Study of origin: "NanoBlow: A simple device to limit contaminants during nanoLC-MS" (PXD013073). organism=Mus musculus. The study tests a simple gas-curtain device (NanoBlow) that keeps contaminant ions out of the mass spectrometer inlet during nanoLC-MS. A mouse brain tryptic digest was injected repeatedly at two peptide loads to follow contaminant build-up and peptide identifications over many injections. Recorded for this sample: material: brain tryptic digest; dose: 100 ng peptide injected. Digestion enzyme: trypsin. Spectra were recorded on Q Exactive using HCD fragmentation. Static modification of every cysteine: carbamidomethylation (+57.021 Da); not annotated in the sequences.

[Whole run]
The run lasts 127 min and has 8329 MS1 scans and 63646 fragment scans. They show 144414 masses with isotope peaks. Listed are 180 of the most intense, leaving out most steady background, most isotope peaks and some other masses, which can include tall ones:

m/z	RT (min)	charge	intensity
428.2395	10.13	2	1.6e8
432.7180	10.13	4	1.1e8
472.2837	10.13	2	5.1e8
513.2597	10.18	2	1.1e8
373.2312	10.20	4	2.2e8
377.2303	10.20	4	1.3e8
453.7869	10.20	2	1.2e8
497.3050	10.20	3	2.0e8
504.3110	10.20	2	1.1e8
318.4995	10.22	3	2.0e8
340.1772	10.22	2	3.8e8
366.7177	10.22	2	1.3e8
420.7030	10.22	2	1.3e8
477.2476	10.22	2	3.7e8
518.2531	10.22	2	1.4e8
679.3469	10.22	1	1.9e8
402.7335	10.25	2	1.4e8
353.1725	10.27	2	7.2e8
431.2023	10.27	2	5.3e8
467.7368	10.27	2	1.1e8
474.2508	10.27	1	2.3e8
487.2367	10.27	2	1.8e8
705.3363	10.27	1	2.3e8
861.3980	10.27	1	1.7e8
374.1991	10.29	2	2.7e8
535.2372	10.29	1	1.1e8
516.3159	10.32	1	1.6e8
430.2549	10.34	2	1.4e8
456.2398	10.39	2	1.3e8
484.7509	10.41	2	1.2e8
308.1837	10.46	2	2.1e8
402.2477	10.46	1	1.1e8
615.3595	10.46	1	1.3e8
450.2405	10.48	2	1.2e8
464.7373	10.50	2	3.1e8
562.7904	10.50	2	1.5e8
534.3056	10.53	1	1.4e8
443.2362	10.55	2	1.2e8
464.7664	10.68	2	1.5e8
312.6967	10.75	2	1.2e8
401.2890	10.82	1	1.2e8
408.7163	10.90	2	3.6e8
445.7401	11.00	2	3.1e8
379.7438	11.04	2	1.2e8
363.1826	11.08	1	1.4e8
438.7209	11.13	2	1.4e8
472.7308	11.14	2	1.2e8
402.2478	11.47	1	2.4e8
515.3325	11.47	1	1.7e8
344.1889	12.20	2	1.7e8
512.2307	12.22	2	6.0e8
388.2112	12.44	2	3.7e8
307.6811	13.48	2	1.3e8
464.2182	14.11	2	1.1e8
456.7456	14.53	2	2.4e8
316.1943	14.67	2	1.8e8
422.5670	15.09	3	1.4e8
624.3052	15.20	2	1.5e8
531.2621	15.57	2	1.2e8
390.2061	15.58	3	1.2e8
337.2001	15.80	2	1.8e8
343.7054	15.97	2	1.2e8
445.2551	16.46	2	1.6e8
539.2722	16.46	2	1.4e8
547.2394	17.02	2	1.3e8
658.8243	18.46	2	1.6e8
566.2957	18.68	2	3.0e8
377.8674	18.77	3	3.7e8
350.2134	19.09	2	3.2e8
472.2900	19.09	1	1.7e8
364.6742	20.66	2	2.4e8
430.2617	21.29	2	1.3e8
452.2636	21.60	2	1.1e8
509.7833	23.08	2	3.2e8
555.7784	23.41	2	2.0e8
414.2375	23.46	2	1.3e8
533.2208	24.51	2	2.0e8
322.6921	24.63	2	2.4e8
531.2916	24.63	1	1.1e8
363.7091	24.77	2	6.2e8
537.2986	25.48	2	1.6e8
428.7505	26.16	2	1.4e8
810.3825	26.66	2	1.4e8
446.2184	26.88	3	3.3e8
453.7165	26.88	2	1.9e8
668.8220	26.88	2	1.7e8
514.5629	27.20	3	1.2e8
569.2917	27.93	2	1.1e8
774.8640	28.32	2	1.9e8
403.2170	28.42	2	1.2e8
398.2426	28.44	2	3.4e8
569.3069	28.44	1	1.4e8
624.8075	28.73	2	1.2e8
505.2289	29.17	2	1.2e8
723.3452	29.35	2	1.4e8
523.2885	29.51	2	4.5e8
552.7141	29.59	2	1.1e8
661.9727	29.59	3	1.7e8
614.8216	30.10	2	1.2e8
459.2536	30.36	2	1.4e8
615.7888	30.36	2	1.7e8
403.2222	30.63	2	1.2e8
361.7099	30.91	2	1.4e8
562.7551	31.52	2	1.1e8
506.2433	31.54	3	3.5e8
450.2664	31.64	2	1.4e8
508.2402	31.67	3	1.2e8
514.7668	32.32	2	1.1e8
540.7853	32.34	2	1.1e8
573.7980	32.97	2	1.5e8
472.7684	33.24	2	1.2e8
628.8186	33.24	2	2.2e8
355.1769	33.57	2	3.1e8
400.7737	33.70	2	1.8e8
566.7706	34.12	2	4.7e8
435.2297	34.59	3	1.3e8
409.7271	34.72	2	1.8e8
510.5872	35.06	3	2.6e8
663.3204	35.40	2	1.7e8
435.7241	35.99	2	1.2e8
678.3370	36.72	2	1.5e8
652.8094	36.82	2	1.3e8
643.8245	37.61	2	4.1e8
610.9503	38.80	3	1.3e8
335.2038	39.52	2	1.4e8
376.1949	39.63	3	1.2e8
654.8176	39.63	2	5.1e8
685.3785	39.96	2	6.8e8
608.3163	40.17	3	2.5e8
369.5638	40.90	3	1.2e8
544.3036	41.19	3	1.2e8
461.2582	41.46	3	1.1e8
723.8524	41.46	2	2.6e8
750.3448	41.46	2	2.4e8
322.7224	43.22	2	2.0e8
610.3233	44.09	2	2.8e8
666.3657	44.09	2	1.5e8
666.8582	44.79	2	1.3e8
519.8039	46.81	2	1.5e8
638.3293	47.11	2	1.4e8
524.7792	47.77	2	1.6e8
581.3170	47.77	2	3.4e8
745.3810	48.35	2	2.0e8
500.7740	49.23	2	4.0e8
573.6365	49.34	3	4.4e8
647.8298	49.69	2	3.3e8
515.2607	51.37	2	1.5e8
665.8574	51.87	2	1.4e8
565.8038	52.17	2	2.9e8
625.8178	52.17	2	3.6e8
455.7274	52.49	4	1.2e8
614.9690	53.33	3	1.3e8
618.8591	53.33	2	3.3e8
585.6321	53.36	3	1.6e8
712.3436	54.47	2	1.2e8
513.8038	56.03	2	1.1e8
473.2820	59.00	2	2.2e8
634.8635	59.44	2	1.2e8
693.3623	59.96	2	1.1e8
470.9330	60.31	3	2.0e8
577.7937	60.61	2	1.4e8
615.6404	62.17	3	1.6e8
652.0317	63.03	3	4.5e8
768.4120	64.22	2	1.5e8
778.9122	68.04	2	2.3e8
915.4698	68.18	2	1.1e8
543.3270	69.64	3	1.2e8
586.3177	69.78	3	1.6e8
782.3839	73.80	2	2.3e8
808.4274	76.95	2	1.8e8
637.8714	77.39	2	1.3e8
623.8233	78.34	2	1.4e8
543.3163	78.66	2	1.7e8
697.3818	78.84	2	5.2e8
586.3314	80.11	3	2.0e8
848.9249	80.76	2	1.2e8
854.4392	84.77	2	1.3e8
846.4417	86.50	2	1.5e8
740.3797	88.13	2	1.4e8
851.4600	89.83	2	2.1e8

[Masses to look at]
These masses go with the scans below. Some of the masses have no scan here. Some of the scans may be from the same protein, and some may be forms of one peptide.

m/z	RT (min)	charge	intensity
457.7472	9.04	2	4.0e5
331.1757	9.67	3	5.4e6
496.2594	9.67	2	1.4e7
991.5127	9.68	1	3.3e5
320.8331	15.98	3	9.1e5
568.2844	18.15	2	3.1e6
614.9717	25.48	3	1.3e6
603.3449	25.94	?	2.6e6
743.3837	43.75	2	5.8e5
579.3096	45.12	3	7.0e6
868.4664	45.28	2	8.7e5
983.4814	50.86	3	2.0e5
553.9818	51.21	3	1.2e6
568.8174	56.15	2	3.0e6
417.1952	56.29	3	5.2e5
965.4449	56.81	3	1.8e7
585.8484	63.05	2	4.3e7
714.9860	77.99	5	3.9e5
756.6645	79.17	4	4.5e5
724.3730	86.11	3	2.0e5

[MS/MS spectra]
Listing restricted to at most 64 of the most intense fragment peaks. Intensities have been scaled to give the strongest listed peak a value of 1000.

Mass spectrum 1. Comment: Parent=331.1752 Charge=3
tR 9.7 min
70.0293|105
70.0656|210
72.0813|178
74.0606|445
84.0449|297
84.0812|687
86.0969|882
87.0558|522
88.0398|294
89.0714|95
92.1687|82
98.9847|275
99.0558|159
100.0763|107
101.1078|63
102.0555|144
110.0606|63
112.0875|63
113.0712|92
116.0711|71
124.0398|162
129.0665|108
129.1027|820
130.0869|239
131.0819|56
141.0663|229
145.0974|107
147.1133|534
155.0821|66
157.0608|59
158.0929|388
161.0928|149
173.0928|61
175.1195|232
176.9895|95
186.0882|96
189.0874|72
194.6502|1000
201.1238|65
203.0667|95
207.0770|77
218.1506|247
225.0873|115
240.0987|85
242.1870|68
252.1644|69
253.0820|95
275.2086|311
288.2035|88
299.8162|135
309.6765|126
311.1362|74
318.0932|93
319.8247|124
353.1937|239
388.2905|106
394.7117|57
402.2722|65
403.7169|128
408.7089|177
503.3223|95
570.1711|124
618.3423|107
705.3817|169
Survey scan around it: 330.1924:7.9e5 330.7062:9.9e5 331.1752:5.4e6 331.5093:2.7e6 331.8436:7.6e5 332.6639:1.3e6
Best match: NATSDDIKK, probability 99%
Protein: DnaJ homolog subfamily C member 5 (Dnajc5, P60904)
Fragment ions:
70.0293|105 <unassigned>
70.0656|210 <unassigned>
72.0813|178 <unassigned>
74.0606|445 <y1++>
84.0449|297 <unassigned>
84.0812|687 <imm K-NH3>
86.0969|882 <imm L/I>
87.0558|522 <a1>
88.0398|294 <imm D>
89.0714|95 <unassigned>
92.1687|82 <unassigned>
98.9847|275 <unassigned>
99.0558|159 <unassigned>
100.0763|107 <unassigned>
101.1078|63 <imm K>
102.0555|144 <unassigned>
110.0606|63 <unassigned>
112.0875|63 <unassigned>
113.0712|92 <unassigned>
116.0711|71 <unassigned>
124.0398|162 <unassigned>
129.0665|108 <unassigned>
129.1027|820 <y1-H2O>
130.0869|239 <y1-NH3>
131.0819|56 <unassigned>
141.0663|229 <unassigned>
145.0974|107 <int AT-CO>
147.1133|534 <y1>
155.0821|66 <int AT-H2O>
157.0608|59 <unassigned>
158.0929|388 <a2>
161.0928|149 <int TS-CO>
173.0928|61 <int AT>
175.1195|232 <unassigned>
176.9895|95 <unassigned>
186.0882|96 <b2>
189.0874|72 <int TS>
194.6502|1000 <y3++>
201.1238|65 <unassigned>
203.0667|95 <int SD>
207.0770|77 <unassigned>
218.1506|247 <unassigned>
225.0873|115 <unassigned>
240.0987|85 <unassigned>
242.1870|68 <int IK>
252.1644|69 <y4++>
253.0820|95 <unassigned>
275.2086|311 <y2>
288.2035|88 <unassigned>
299.8162|135 <unassigned>
309.6765|126 <y5++>
311.1362|74 <unassigned>
318.0932|93 <int SDD>
319.8247|124 <unassigned>
353.1937|239 <y6++>
388.2905|106 <y3>
394.7117|57 <y7-H2O++>
402.2722|65 <unassigned>
403.7169|128 <y7++>
408.7089|177 <unassigned>
503.3223|95 <y4>
570.1711|124 <unassigned>
618.3423|107 <y5>
705.3817|169 <y6>

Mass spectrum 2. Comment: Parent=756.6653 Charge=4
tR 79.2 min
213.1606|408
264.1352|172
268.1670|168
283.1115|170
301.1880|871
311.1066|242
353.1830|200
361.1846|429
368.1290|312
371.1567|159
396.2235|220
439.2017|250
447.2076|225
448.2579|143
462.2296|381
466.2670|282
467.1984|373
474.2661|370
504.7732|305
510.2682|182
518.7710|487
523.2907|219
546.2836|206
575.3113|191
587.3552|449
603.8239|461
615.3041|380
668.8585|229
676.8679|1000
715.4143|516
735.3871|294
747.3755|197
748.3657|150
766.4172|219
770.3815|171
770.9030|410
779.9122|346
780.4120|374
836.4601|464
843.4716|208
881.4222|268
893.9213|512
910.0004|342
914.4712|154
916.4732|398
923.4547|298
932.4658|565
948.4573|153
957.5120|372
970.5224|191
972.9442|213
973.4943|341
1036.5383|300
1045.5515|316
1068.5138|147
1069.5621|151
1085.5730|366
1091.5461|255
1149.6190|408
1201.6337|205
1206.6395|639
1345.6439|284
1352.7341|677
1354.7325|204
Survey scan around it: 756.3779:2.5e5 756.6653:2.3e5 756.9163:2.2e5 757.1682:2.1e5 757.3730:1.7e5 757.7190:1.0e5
Best match: ATHHPAPGPGLLGPPSAIPGLQNQQLLGER, probability 99%
Protein: Voltage-dependent L-type calcium channel subunit beta-3 (Cacnb3, P54285)
Fragment ions:
213.1606|408 <unassigned>
264.1352|172 <unassigned>
268.1670|168 <int PGL>
283.1115|170 <unassigned>
301.1880|871 <unassigned>
311.1066|242 <unassigned>
353.1830|200 <int PPSA>
361.1846|429 <y3>
368.1290|312 <unassigned>
371.1567|159 <unassigned>
396.2235|220 <int PGLQ>
439.2017|250 <unassigned>
447.2076|225 <b4>
448.2579|143 <unassigned>
462.2296|381 <b10++>
466.2670|282 <int PPSAI>
467.1984|373 <unassigned>
474.2661|370 <y4>
504.7732|305 <unassigned>
510.2682|182 <int PGLQN>
518.7710|487 <b11++>
523.2907|219 <int PSAIPG>
546.2836|206 <unassigned>
575.3113|191 <b12++>
587.3552|449 <y5>
603.8239|461 <b13++>
615.3041|380 <b6>
668.8585|229 <unassigned>
676.8679|1000 <y12++>
715.4143|516 <y6>
735.3871|294 <b16-H2O++>
747.3755|197 <unassigned>
748.3657|150 <unassigned>
766.4172|219 <unassigned>
770.3815|171 <unassigned>
770.9030|410 <b17-H2O++>
779.9122|346 <b17++>
780.4120|374 <b17++ isotope>
836.4601|464 <b18++>
843.4716|208 <y7>
881.4222|268 <unassigned>
893.9213|512 <unassigned>
910.0004|342 <unassigned>
914.4712|154 <unassigned>
916.4732|398 <unassigned>
923.4547|298 <b10>
932.4658|565 <unassigned>
948.4573|153 <unassigned>
957.5120|372 <y8>
970.5224|191 <unassigned>
972.9442|213 <unassigned>
973.4943|341 <unassigned>
1036.5383|300 <b11>
1045.5515|316 <unassigned>
1068.5138|147 <unassigned>
1069.5621|151 <unassigned>
1085.5730|366 <y9>
1091.5461|255 <unassigned>
1149.6190|408 <b12>
1201.6337|205 <unassigned>
1206.6395|639 <b13>
1345.6439|284 <unassigned>
1352.7341|677 <y12>
1354.7325|204 <unassigned>

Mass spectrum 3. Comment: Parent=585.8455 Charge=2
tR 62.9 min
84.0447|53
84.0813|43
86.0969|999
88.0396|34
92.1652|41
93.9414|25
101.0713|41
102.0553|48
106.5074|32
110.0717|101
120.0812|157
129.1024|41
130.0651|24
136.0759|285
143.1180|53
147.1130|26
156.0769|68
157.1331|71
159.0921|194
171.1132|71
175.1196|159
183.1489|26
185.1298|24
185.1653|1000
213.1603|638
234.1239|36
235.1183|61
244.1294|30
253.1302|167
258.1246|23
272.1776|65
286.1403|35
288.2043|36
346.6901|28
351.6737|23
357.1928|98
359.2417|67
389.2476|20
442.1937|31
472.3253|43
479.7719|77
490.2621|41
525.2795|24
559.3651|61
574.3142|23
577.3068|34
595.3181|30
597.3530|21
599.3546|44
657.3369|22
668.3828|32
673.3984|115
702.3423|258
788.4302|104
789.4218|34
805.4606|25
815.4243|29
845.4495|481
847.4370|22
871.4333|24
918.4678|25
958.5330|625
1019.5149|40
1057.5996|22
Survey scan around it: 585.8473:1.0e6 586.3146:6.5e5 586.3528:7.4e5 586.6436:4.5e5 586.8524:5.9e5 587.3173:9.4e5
Best match: LVLGDNSLAIR, probability 99%
Protein: Aspartate aminotransferase, cytoplasmic (Got1, P05201)
Fragment ions:
84.0447|53 <unassigned>
84.0813|43 <unassigned>
86.0969|999 <imm L/I>
88.0396|34 <imm D>
92.1652|41 <unassigned>
93.9414|25 <unassigned>
101.0713|41 <unassigned>
102.0553|48 <unassigned>
106.5074|32 <unassigned>
110.0717|101 <unassigned>
120.0812|157 <unassigned>
129.1024|41 <unassigned>
130.0651|24 <unassigned>
136.0759|285 <unassigned>
143.1180|53 <int LG-CO>
147.1130|26 <unassigned>
156.0769|68 <unassigned>
157.1331|71 <int LA-CO>
159.0921|194 <unassigned>
171.1132|71 <int LG>
175.1196|159 <y1>
183.1489|26 <unassigned>
185.1298|24 <int LA>
185.1653|1000 <a2>
213.1603|638 <b2>
234.1239|36 <unassigned>
235.1183|61 <unassigned>
244.1294|30 <unassigned>
253.1302|167 <unassigned>
258.1246|23 <unassigned>
272.1776|65 <unassigned>
286.1403|35 <int LGD>
288.2043|36 <y2>
346.6901|28 <unassigned>
351.6737|23 <unassigned>
357.1928|98 <unassigned>
359.2417|67 <y3>
389.2476|20 <unassigned>
442.1937|31 <unassigned>
472.3253|43 <y4>
479.7719|77 <y9++>
490.2621|41 <unassigned>
525.2795|24 <unassigned>
559.3651|61 <unassigned>
574.3142|23 <unassigned>
577.3068|34 <unassigned>
595.3181|30 <unassigned>
597.3530|21 <unassigned>
599.3546|44 <unassigned>
657.3369|22 <unassigned>
668.3828|32 <unassigned>
673.3984|115 <y6>
702.3423|258 <unassigned>
788.4302|104 <y7>
789.4218|34 <unassigned>
805.4606|25 <unassigned>
815.4243|29 <unassigned>
845.4495|481 <y8>
847.4370|22 <unassigned>
871.4333|24 <unassigned>
918.4678|25 <unassigned>
958.5330|625 <y9>
1019.5149|40 <unassigned>
1057.5996|22 <y10>

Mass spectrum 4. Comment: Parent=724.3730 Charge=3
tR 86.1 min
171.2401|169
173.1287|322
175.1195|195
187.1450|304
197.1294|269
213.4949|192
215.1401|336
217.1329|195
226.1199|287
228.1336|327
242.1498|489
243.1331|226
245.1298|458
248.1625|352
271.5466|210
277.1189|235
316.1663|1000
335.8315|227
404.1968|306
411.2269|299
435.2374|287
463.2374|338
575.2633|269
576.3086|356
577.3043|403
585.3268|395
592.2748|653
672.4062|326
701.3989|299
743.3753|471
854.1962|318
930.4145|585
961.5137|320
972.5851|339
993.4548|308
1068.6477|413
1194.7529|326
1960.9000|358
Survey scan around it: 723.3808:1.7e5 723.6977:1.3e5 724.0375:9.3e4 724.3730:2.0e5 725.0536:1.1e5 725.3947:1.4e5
Best match: not identified

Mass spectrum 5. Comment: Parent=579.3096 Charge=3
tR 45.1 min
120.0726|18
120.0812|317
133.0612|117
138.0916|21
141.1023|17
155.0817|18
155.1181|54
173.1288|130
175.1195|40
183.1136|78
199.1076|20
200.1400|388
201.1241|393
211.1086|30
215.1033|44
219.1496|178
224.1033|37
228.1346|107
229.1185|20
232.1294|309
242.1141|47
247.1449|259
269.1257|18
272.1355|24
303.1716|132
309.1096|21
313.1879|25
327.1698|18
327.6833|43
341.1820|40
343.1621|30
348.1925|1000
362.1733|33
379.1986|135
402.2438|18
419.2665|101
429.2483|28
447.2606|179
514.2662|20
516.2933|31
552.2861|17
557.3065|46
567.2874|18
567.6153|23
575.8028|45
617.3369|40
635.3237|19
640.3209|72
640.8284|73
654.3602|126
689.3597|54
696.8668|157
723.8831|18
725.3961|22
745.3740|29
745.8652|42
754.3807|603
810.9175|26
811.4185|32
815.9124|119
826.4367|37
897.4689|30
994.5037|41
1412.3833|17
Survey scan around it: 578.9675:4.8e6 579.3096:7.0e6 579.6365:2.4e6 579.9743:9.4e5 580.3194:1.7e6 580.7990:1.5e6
Best match: ATSVPGPTQATAPPEVGR, probability 90%
Protein: Protein bassoon (Bsn, O88737)
Fragment ions:
120.0726|18 <unassigned>
120.0812|317 <unassigned>
133.0612|117 <unassigned>
138.0916|21 <unassigned>
141.1023|17 <unassigned>
155.0817|18 <b2-H2O>
155.1181|54 <unassigned>
173.1288|130 <unassigned>
175.1195|40 <y1>
183.1136|78 <unassigned>
199.1076|20 <unassigned>
200.1400|388 <unassigned>
201.1241|393 <unassigned>
211.1086|30 <unassigned>
215.1033|44 <unassigned>
219.1496|178 <unassigned>
224.1033|37 <unassigned>
228.1346|107 <unassigned>
229.1185|20 <unassigned>
232.1294|309 <a3>
242.1141|47 <b3-H2O>
247.1449|259 <unassigned>
269.1257|18 <unassigned>
272.1355|24 <unassigned>
303.1716|132 <unassigned>
309.1096|21 <unassigned>
313.1879|25 <unassigned>
327.1698|18 <unassigned>
327.6833|43 <y6++>
341.1820|40 <b4-H2O>
343.1621|30 <unassigned>
348.1925|1000 <unassigned>
362.1733|33 <unassigned>
379.1986|135 <unassigned>
402.2438|18 <unassigned>
419.2665|101 <unassigned>
429.2483|28 <unassigned>
447.2606|179 <unassigned>
514.2662|20 <unassigned>
516.2933|31 <unassigned>
552.2861|17 <unassigned>
557.3065|46 <y5>
567.2874|18 <unassigned>
567.6153|23 <unassigned>
575.8028|45 <unassigned>
617.3369|40 <unassigned>
635.3237|19 <unassigned>
640.3209|72 <unassigned>
640.8284|73 <y13++>
654.3602|126 <y6>
689.3597|54 <y14++>
696.8668|157 <unassigned>
723.8831|18 <unassigned>
725.3961|22 <y7>
745.3740|29 <unassigned>
745.8652|42 <unassigned>
754.3807|603 <unassigned>
810.9175|26 <unassigned>
811.4185|32 <unassigned>
815.9124|119 <unassigned>
826.4367|37 <y8>
897.4689|30 <y9>
994.5037|41 <unassigned>
1412.3833|17 <unassigned>

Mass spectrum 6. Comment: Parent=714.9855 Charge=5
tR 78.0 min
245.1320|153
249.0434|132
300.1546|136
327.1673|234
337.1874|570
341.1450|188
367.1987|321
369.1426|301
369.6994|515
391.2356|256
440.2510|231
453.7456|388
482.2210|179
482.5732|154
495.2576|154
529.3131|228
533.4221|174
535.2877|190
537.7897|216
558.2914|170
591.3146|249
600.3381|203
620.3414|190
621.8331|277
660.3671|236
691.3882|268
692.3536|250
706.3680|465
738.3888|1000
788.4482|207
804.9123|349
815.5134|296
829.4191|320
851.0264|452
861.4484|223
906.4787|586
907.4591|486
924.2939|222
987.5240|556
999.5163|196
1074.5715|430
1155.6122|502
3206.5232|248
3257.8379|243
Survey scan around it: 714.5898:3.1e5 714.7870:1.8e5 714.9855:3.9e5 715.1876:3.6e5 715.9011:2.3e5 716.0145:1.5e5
Best match: APLPPSGPAQAPAPTPAPTQLPTPAPAPAPAPASGPGPR as its M+2 isotope, probability 45% / APLPPSGPAQAPAPTPAPTQ(deam)LPTPAPAPAPAPASGPGPR as its M+1 isotope, probability 15% / something else, probability 40%
Protein: Contactin-associated protein 1 (Cntnap1, O54991), if the peptide is right
Fragment ions under the best match:
245.1320|153 <unassigned>
249.0434|132 <unassigned>
300.1546|136 <unassigned>
327.1673|234 <int PTQ>
337.1874|570 <int APAP>
341.1450|188 <unassigned>
367.1987|321 <int PAPT>
369.1426|301 <unassigned>
369.6994|515 <y8++>
391.2356|256 <unassigned>
440.2510|231 <int PTQL>
453.7456|388 <y10++>
482.2210|179 <unassigned>
482.5732|154 <unassigned>
495.2576|154 <int PAPTQ>
529.3131|228 <unassigned>
533.4221|174 <unassigned>
535.2877|190 <int PAPTPA>
537.7897|216 <y12++>
558.2914|170 <unassigned>
591.3146|249 <unassigned>
600.3381|203 <unassigned>
620.3414|190 <b7>
621.8331|277 <y14++>
660.3671|236 <unassigned>
691.3882|268 <unassigned>
692.3536|250 <unassigned>
706.3680|465 <unassigned>
738.3888|1000 <y8>
788.4482|207 <unassigned>
804.9123|349 <unassigned>
815.5134|296 <unassigned>
829.4191|320 <unassigned>
851.0264|452 <unassigned>
861.4484|223 <unassigned>
906.4787|586 <y10>
907.4591|486 <unassigned>
924.2939|222 <unassigned>
987.5240|556 <b11>
999.5163|196 <unassigned>
1074.5715|430 <y12>
1155.6122|502 <b13>
3206.5232|248 <unassigned>
3257.8379|243 <unassigned>

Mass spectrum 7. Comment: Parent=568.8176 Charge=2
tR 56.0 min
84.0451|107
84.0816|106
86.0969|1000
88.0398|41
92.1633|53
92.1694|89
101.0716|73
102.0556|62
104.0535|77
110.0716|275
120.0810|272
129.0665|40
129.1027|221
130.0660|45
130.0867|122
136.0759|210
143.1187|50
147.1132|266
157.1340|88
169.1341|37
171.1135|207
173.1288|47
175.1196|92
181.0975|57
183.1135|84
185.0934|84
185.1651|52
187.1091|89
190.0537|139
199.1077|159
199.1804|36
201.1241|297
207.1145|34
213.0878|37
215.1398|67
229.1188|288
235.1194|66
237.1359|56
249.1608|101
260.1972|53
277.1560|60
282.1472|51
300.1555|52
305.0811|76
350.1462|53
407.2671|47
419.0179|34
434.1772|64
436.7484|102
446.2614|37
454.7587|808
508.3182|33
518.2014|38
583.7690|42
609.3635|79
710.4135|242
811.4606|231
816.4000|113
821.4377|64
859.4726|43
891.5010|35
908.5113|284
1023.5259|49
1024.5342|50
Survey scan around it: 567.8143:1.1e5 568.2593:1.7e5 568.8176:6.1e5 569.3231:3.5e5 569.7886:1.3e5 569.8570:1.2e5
Best match: LDPTTTTFLK, probability 99%
Protein: Protein NDRG4 (Ndrg4, Q8BTG7)
Fragment ions:
84.0451|107 <unassigned>
84.0816|106 <imm K-NH3>
86.0969|1000 <imm L/I>
88.0398|41 <imm D>
92.1633|53 <unassigned>
92.1694|89 <unassigned>
101.0716|73 <unassigned>
102.0556|62 <unassigned>
104.0535|77 <unassigned>
110.0716|275 <unassigned>
120.0810|272 <imm F>
129.0665|40 <unassigned>
129.1027|221 <y1-H2O>
130.0660|45 <unassigned>
130.0867|122 <y1-NH3>
136.0759|210 <unassigned>
143.1187|50 <unassigned>
147.1132|266 <y1>
157.1340|88 <unassigned>
169.1341|37 <unassigned>
171.1135|207 <int PT-CO>
173.1288|47 <unassigned>
175.1196|92 <unassigned>
181.0975|57 <int PT-H2O>
183.1135|84 <unassigned>
185.0934|84 <int DP-CO>
185.1651|52 <unassigned>
187.1091|89 <unassigned>
190.0537|139 <unassigned>
199.1077|159 <int PT>
199.1804|36 <unassigned>
201.1241|297 <a2>
207.1145|34 <unassigned>
213.0878|37 <int DP>
215.1398|67 <unassigned>
229.1188|288 <b2>
235.1194|66 <unassigned>
237.1359|56 <unassigned>
249.1608|101 <unassigned>
260.1972|53 <y2>
277.1560|60 <unassigned>
282.1472|51 <int PTT-H2O>
300.1555|52 <int PTT>
305.0811|76 <unassigned>
350.1462|53 <unassigned>
407.2671|47 <y3>
419.0179|34 <unassigned>
434.1772|64 <unassigned>
436.7484|102 <unassigned>
446.2614|37 <unassigned>
454.7587|808 <y8++>
508.3182|33 <y4>
518.2014|38 <unassigned>
583.7690|42 <unassigned>
609.3635|79 <y5>
710.4135|242 <y6>
811.4606|231 <y7>
816.4000|113 <unassigned>
821.4377|64 <unassigned>
859.4726|43 <unassigned>
891.5010|35 <unassigned>
908.5113|284 <y8>
1023.5259|49 <unassigned>
1024.5342|50 <unassigned>

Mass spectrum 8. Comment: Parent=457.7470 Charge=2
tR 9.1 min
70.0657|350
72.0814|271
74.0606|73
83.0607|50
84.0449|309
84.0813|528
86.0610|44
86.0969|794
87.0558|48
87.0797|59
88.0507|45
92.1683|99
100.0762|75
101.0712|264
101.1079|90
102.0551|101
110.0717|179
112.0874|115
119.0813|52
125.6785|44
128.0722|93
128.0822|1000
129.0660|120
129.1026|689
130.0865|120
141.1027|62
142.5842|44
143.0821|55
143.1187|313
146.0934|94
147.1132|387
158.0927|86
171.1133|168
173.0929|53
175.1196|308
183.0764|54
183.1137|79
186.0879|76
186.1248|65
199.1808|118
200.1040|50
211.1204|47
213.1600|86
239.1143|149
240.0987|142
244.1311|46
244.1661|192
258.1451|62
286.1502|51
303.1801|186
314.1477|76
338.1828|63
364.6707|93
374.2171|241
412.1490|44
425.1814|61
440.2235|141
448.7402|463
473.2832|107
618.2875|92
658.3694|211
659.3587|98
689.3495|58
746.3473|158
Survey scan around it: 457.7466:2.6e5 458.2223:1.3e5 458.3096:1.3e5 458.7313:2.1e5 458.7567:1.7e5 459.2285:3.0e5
Best match: QQGQVAGAR, probability 95%
Protein: Protein bassoon (Bsn, O88737)
Fragment ions:
70.0657|350 <unassigned>
72.0814|271 <imm V>
74.0606|73 <unassigned>
83.0607|50 <unassigned>
84.0449|309 <imm Q-NH3>
84.0813|528 <unassigned>
86.0610|44 <unassigned>
86.0969|794 <unassigned>
87.0558|48 <unassigned>
87.0797|59 <unassigned>
88.0507|45 <unassigned>
92.1683|99 <unassigned>
100.0762|75 <unassigned>
101.0712|264 <a1>
101.1079|90 <unassigned>
102.0551|101 <unassigned>
110.0717|179 <unassigned>
112.0874|115 <imm R-NH3>
119.0813|52 <unassigned>
125.6785|44 <unassigned>
128.0722|93 <unassigned>
128.0822|1000 <unassigned>
129.0660|120 <unassigned>
129.1026|689 <unassigned>
130.0865|120 <unassigned>
141.1027|62 <unassigned>
142.5842|44 <unassigned>
143.0821|55 <unassigned>
143.1187|313 <unassigned>
146.0934|94 <unassigned>
147.1132|387 <unassigned>
158.0927|86 <y1-NH3>
171.1133|168 <unassigned>
173.0929|53 <unassigned>
175.1196|308 <y1>
183.0764|54 <unassigned>
183.1137|79 <unassigned>
186.0879|76 <unassigned>
186.1248|65 <unassigned>
199.1808|118 <unassigned>
200.1040|50 <int AGA>
211.1204|47 <unassigned>
213.1600|86 <unassigned>
239.1143|149 <b2-H2O>
240.0987|142 <b2-NH3>
244.1311|46 <unassigned>
244.1661|192 <unassigned>
258.1451|62 <unassigned>
286.1502|51 <a3>
303.1801|186 <y3>
314.1477|76 <b3>
338.1828|63 <unassigned>
364.6707|93 <unassigned>
374.2171|241 <y4>
412.1490|44 <unassigned>
425.1814|61 <b4-NH3>
440.2235|141 <unassigned>
448.7402|463 <precursor-H2O++>
473.2832|107 <y5>
618.2875|92 <unassigned>
658.3694|211 <y7>
659.3587|98 <unassigned>
689.3495|58 <unassigned>
746.3473|158 <unassigned>

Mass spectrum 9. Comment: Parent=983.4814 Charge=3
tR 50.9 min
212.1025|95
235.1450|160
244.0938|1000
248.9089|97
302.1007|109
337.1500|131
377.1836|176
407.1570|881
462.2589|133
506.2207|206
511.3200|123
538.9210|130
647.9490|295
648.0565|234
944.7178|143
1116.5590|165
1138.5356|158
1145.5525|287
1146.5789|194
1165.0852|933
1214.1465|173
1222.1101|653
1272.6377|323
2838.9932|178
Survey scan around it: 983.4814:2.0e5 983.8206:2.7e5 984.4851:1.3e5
Best match: DQYVNPNSQTTLGQEKPSEQEISEVK, probability 90%
Protein: Brefeldin A-inhibited guanine nucleotide-exchange protein 1 (Arfgef1, G3X9K3)
Fragment ions:
212.1025|95 <int NP>
235.1450|160 <unassigned>
244.0938|1000 <b2>
248.9089|97 <unassigned>
302.1007|109 <unassigned>
337.1500|131 <unassigned>
377.1836|176 <int YVN>
407.1570|881 <b3>
462.2589|133 <y4>
506.2207|206 <b4>
511.3200|123 <unassigned>
538.9210|130 <unassigned>
647.9490|295 <unassigned>
648.0565|234 <unassigned>
944.7178|143 <unassigned>
1116.5590|165 <y20++>
1138.5356|158 <unassigned>
1145.5525|287 <unassigned>
1146.5789|194 <unassigned>
1165.0852|933 <y21++>
1214.1465|173 <unassigned>
1222.1101|653 <y22++>
1272.6377|323 <unassigned>
2838.9932|178 <unassigned>

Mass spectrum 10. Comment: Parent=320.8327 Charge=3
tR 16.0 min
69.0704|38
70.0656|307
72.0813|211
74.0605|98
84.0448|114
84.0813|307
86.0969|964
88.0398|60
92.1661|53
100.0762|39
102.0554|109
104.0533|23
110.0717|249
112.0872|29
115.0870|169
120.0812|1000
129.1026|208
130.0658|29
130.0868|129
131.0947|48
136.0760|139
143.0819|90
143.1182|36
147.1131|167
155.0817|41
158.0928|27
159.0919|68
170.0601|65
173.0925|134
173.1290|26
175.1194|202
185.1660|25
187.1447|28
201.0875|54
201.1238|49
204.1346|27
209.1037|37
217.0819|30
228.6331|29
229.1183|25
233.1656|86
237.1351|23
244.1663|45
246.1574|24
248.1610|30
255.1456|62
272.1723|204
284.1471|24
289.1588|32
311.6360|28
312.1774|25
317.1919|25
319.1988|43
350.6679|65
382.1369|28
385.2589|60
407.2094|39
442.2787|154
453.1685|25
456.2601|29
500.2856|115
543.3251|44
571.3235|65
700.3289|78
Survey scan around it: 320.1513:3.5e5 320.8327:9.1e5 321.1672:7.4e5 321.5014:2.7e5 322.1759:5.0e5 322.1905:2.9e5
Best match: FIDEHATK, probability 99%
Protein: Protein disulfide-isomerase A4 (Pdia4, P08003)
Fragment ions:
69.0704|38 <unassigned>
70.0656|307 <unassigned>
72.0813|211 <unassigned>
74.0605|98 <y1++>
84.0448|114 <imm E-H2O>
84.0813|307 <imm K-NH3>
86.0969|964 <imm L/I>
88.0398|60 <imm D>
92.1661|53 <unassigned>
100.0762|39 <unassigned>
102.0554|109 <imm E>
104.0533|23 <unassigned>
110.0717|249 <imm H>
112.0872|29 <unassigned>
115.0870|169 <unassigned>
120.0812|1000 <imm F>
129.1026|208 <y1-H2O>
130.0658|29 <unassigned>
130.0868|129 <y1-NH3>
131.0947|48 <unassigned>
136.0760|139 <unassigned>
143.0819|90 <unassigned>
143.1182|36 <unassigned>
147.1131|167 <y1>
155.0817|41 <int AT-H2O>
158.0928|27 <unassigned>
159.0919|68 <unassigned>
170.0601|65 <unassigned>
173.0925|134 <int AT>
173.1290|26 <unassigned>
175.1194|202 <unassigned>
185.1660|25 <unassigned>
187.1447|28 <unassigned>
201.0875|54 <unassigned>
201.1238|49 <int ID-CO>
204.1346|27 <unassigned>
209.1037|37 <int HA>
217.0819|30 <unassigned>
228.6331|29 <y4++>
229.1183|25 <int ID>
233.1656|86 <a2>
237.1351|23 <unassigned>
244.1663|45 <unassigned>
246.1574|24 <unassigned>
248.1610|30 <y2>
255.1456|62 <unassigned>
272.1723|204 <unassigned>
284.1471|24 <y5-H2O++>
289.1588|32 <unassigned>
311.6360|28 <unassigned>
312.1774|25 <unassigned>
317.1919|25 <unassigned>
319.1988|43 <y3>
350.6679|65 <y6++>
382.1369|28 <int DEH>
385.2589|60 <unassigned>
407.2094|39 <y7++>
442.2787|154 <unassigned>
453.1685|25 <unassigned>
456.2601|29 <y4>
500.2856|115 <unassigned>
543.3251|44 <unassigned>
571.3235|65 <unassigned>
700.3289|78 <y6>

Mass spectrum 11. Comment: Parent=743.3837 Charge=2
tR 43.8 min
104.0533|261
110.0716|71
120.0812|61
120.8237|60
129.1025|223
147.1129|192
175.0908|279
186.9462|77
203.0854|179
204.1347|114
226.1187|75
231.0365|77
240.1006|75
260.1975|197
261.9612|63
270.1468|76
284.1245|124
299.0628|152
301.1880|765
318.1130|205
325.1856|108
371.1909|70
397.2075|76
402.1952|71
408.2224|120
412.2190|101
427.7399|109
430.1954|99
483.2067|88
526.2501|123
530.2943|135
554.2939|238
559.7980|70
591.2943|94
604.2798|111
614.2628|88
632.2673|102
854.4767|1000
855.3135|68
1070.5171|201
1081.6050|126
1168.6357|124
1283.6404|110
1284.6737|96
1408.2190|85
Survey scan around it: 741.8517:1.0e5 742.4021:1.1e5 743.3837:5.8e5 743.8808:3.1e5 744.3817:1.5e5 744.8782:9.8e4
Best match: MADSGGLPQVTQPGK, probability 90%
Protein: Protein NDRG4 (Ndrg4, Q8BTG7)
Fragment ions:
104.0533|261 <imm M>
110.0716|71 <unassigned>
120.0812|61 <unassigned>
120.8237|60 <unassigned>
129.1025|223 <y1-H2O>
147.1129|192 <y1>
175.0908|279 <a2>
186.9462|77 <unassigned>
203.0854|179 <b2>
204.1347|114 <y2>
226.1187|75 <int PQ>
231.0365|77 <unassigned>
240.1006|75 <unassigned>
260.1975|197 <unassigned>
261.9612|63 <unassigned>
270.1468|76 <unassigned>
284.1245|124 <unassigned>
299.0628|152 <unassigned>
301.1880|765 <y3>
318.1130|205 <b3>
325.1856|108 <int PQV>
371.1909|70 <unassigned>
397.2075|76 <unassigned>
402.1952|71 <unassigned>
408.2224|120 <unassigned>
412.2190|101 <y4-NH3>
427.7399|109 <y8++>
430.1954|99 <unassigned>
483.2067|88 <unassigned>
526.2501|123 <unassigned>
530.2943|135 <y5>
554.2939|238 <int PQVTQ>
559.7980|70 <unassigned>
591.2943|94 <unassigned>
604.2798|111 <a7>
614.2628|88 <b7-H2O>
632.2673|102 <b7>
854.4767|1000 <y8>
855.3135|68 <unassigned>
1070.5171|201 <unassigned>
1081.6050|126 <y11>
1168.6357|124 <y12>
1283.6404|110 <unassigned>
1284.6737|96 <unassigned>
1408.2190|85 <unassigned>

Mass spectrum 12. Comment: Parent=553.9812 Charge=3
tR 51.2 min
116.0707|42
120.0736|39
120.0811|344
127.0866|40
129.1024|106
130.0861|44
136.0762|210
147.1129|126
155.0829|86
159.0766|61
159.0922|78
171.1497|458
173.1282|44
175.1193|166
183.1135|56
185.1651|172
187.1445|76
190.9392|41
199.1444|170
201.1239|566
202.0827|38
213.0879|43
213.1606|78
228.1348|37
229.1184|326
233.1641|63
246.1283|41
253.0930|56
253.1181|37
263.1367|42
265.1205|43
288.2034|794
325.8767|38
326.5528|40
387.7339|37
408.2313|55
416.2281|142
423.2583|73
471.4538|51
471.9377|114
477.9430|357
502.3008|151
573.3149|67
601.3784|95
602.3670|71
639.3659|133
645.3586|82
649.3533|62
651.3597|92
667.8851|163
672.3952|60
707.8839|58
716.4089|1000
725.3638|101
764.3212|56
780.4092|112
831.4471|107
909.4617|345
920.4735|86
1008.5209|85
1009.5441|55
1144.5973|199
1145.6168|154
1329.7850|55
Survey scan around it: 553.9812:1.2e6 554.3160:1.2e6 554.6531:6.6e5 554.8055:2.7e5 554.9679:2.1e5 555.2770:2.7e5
Best match: VEPGPRPPGTAVVDLR, probability 99%
Protein: Protein bassoon (Bsn, O88737)
Fragment ions:
116.0707|42 <unassigned>
120.0736|39 <unassigned>
120.0811|344 <unassigned>
127.0866|40 <unassigned>
129.1024|106 <unassigned>
130.0861|44 <unassigned>
136.0762|210 <unassigned>
147.1129|126 <unassigned>
155.0829|86 <unassigned>
159.0766|61 <unassigned>
159.0922|78 <unassigned>
171.1497|458 <unassigned>
173.1282|44 <unassigned>
175.1193|166 <y1>
183.1135|56 <unassigned>
185.1651|172 <unassigned>
187.1445|76 <unassigned>
190.9392|41 <unassigned>
199.1444|170 <unassigned>
201.1239|566 <a2>
202.0827|38 <unassigned>
213.0879|43 <unassigned>
213.1606|78 <unassigned>
228.1348|37 <unassigned>
229.1184|326 <b2>
233.1641|63 <unassigned>
246.1283|41 <unassigned>
253.0930|56 <unassigned>
253.1181|37 <unassigned>
263.1367|42 <unassigned>
265.1205|43 <unassigned>
288.2034|794 <y2>
325.8767|38 <unassigned>
326.5528|40 <unassigned>
387.7339|37 <unassigned>
408.2313|55 <unassigned>
416.2281|142 <unassigned>
423.2583|73 <unassigned>
471.4538|51 <unassigned>
471.9377|114 <unassigned>
477.9430|357 <y14+++>
502.3008|151 <y4>
573.3149|67 <unassigned>
601.3784|95 <y5>
602.3670|71 <unassigned>
639.3659|133 <y12++>
645.3586|82 <unassigned>
649.3533|62 <unassigned>
651.3597|92 <unassigned>
667.8851|163 <y13++>
672.3952|60 <y6>
707.8839|58 <y14-NH3++>
716.4089|1000 <y14++>
725.3638|101 <unassigned>
764.3212|56 <unassigned>
780.4092|112 <unassigned>
831.4471|107 <unassigned>
909.4617|345 <unassigned>
920.4735|86 <unassigned>
1008.5209|85 <unassigned>
1009.5441|55 <unassigned>
1144.5973|199 <unassigned>
1145.6168|154 <unassigned>
1329.7850|55 <unassigned>

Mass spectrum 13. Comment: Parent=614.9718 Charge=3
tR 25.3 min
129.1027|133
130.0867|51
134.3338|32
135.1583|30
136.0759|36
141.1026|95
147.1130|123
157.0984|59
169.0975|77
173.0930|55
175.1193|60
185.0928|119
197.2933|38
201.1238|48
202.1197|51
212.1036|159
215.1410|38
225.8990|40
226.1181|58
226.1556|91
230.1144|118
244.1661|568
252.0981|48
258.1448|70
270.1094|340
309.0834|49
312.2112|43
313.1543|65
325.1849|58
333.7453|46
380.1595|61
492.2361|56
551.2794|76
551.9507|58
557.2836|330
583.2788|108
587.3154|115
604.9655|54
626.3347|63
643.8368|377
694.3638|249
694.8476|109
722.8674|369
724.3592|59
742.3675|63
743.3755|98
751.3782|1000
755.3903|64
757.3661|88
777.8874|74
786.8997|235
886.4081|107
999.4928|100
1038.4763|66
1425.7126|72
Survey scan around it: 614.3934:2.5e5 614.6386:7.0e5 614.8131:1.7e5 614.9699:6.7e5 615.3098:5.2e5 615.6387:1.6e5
Best match: no confident match

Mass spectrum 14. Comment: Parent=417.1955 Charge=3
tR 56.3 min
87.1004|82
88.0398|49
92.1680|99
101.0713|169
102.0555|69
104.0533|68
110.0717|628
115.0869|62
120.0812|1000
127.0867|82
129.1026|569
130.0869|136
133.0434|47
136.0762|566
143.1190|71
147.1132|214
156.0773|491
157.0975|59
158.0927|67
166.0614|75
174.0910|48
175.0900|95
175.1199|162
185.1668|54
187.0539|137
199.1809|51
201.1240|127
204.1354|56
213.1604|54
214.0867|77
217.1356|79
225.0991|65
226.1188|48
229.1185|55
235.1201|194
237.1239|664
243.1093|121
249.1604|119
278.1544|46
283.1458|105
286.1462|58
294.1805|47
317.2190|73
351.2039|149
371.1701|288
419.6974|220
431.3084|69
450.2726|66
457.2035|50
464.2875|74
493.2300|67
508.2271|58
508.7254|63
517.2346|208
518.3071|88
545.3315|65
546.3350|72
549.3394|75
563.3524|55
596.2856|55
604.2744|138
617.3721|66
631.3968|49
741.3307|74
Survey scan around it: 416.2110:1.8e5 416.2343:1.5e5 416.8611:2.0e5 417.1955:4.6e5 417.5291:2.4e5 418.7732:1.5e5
Best match: TYFPHFDVSH, probability 99%
Protein: Hemoglobin subunit alpha (Hba, P01942) (or a close relative)
Fragment ions:
87.1004|82 <unassigned>
88.0398|49 <imm D>
92.1680|99 <unassigned>
101.0713|169 <unassigned>
102.0555|69 <unassigned>
104.0533|68 <unassigned>
110.0717|628 <imm H>
115.0869|62 <unassigned>
120.0812|1000 <imm F>
127.0867|82 <unassigned>
129.1026|569 <unassigned>
130.0869|136 <unassigned>
133.0434|47 <unassigned>
136.0762|566 <imm Y>
143.1190|71 <unassigned>
147.1132|214 <unassigned>
156.0773|491 <y1>
157.0975|59 <unassigned>
158.0927|67 <unassigned>
166.0614|75 <unassigned>
174.0910|48 <unassigned>
175.0900|95 <unassigned>
175.1199|162 <unassigned>
185.1668|54 <unassigned>
187.0539|137 <unassigned>
199.1809|51 <unassigned>
201.1240|127 <unassigned>
204.1354|56 <unassigned>
213.1604|54 <unassigned>
214.0867|77 <unassigned>
217.1356|79 <unassigned>
225.0991|65 <y2-H2O>
226.1188|48 <unassigned>
229.1185|55 <unassigned>
235.1201|194 <int PH>
237.1239|664 <a2>
243.1093|121 <y2>
249.1604|119 <unassigned>
278.1544|46 <unassigned>
283.1458|105 <unassigned>
286.1462|58 <unassigned>
294.1805|47 <unassigned>
317.2190|73 <unassigned>
351.2039|149 <unassigned>
371.1701|288 <y6++>
419.6974|220 <y7++>
431.3084|69 <unassigned>
450.2726|66 <unassigned>
457.2035|50 <y4>
464.2875|74 <unassigned>
493.2300|67 <y8++>
508.2271|58 <unassigned>
508.7254|63 <unassigned>
517.2346|208 <unassigned>
518.3071|88 <unassigned>
545.3315|65 <unassigned>
546.3350|72 <unassigned>
549.3394|75 <unassigned>
563.3524|55 <unassigned>
596.2856|55 <int PHFDV>
604.2744|138 <y5>
617.3721|66 <unassigned>
631.3968|49 <unassigned>
741.3307|74 <y6>

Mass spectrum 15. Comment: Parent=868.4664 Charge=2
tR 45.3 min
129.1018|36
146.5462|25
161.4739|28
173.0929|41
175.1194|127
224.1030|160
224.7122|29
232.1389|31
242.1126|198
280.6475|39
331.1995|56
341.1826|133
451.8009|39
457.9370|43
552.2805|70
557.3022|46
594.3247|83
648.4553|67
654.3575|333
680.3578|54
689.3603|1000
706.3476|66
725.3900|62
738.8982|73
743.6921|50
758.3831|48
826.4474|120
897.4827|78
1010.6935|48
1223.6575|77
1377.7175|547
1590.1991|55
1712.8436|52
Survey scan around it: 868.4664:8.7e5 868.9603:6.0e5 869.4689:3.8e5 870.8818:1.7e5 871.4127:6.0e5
The same neutral mass as scan 5, at another charge and at about the same time. The peaks in common include scan 5's y1, y5, y6, y7, y8, y9 and y14++.
Best match: ATSVPGPTQATAPPEVGR, probability 90%
Protein: Protein bassoon (Bsn, O88737)
Fragment ions:
129.1018|36 <unassigned>
146.5462|25 <unassigned>
161.4739|28 <unassigned>
173.0929|41 <b2>
175.1194|127 <y1>
224.1030|160 <unassigned>
224.7122|29 <unassigned>
232.1389|31 <y2>
242.1126|198 <b3-H2O>
280.6475|39 <unassigned>
331.1995|56 <unassigned>
341.1826|133 <b4-H2O>
451.8009|39 <unassigned>
457.9370|43 <unassigned>
552.2805|70 <int PGPTQA>
557.3022|46 <y5>
594.3247|83 <unassigned>
648.4553|67 <unassigned>
654.3575|333 <y6>
680.3578|54 <y14-H2O++>
689.3603|1000 <y14++>
706.3476|66 <unassigned>
725.3900|62 <y7>
738.8982|73 <y15++>
743.6921|50 <unassigned>
758.3831|48 <unassigned>
826.4474|120 <y8>
897.4827|78 <y9>
1010.6935|48 <unassigned>
1223.6575|77 <y12>
1377.7175|547 <y14>
1590.1991|55 <unassigned>
1712.8436|52 <unassigned>

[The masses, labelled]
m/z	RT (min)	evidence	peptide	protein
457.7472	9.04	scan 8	QQGQVAGAR	Bsn
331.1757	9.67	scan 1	NATSDDIKK	Dnajc5
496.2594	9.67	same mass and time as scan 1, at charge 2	NATSDDIKK	Dnajc5
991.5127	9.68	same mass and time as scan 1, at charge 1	NATSDDIKK	Dnajc5
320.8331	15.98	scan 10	FIDEHATK	Pdia4
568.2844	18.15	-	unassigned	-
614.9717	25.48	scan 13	unassigned	-
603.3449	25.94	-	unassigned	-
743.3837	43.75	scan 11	MADSGGLPQVTQPGK	Ndrg4
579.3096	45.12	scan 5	ATSVPGPTQATAPPEVGR	Bsn
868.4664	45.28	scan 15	ATSVPGPTQATAPPEVGR	Bsn
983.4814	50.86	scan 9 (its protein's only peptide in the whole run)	DQYVNPNSQTTLGQEKPSEQEISEVK	Arfgef1 (rests on one peptide)
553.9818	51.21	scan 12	VEPGPRPPGTAVVDLR	Bsn
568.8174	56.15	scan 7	LDPTTTTFLK	Ndrg4
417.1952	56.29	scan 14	TYFPHFDVSH	Hba (or a close relative)
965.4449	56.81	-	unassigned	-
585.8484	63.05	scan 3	LVLGDNSLAIR	Got1
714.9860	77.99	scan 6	APLPPSGPAQAPAPTPAPTQLPTPAPAPAPAPASGPGPR as its M+2 isotope (only a guess)	Cntnap1, if the peptide is right
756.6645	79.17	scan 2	ATHHPAPGPGLLGPPSAIPGLQNQQLLGER	Cacnb3
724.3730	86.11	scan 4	unassigned	-

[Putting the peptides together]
- Scans 5, 8, 12 and 15: 3 peptides of Protein bassoon (Bsn, O88737). These scans cover residues 282-299, 1211-1219 and 1657-1672 of its 3942 residues.
- Scans 7 and 11: 2 peptides of Protein NDRG4 (Ndrg4, Q8BTG7). These scans cover residues 250-274 of its 352 residues.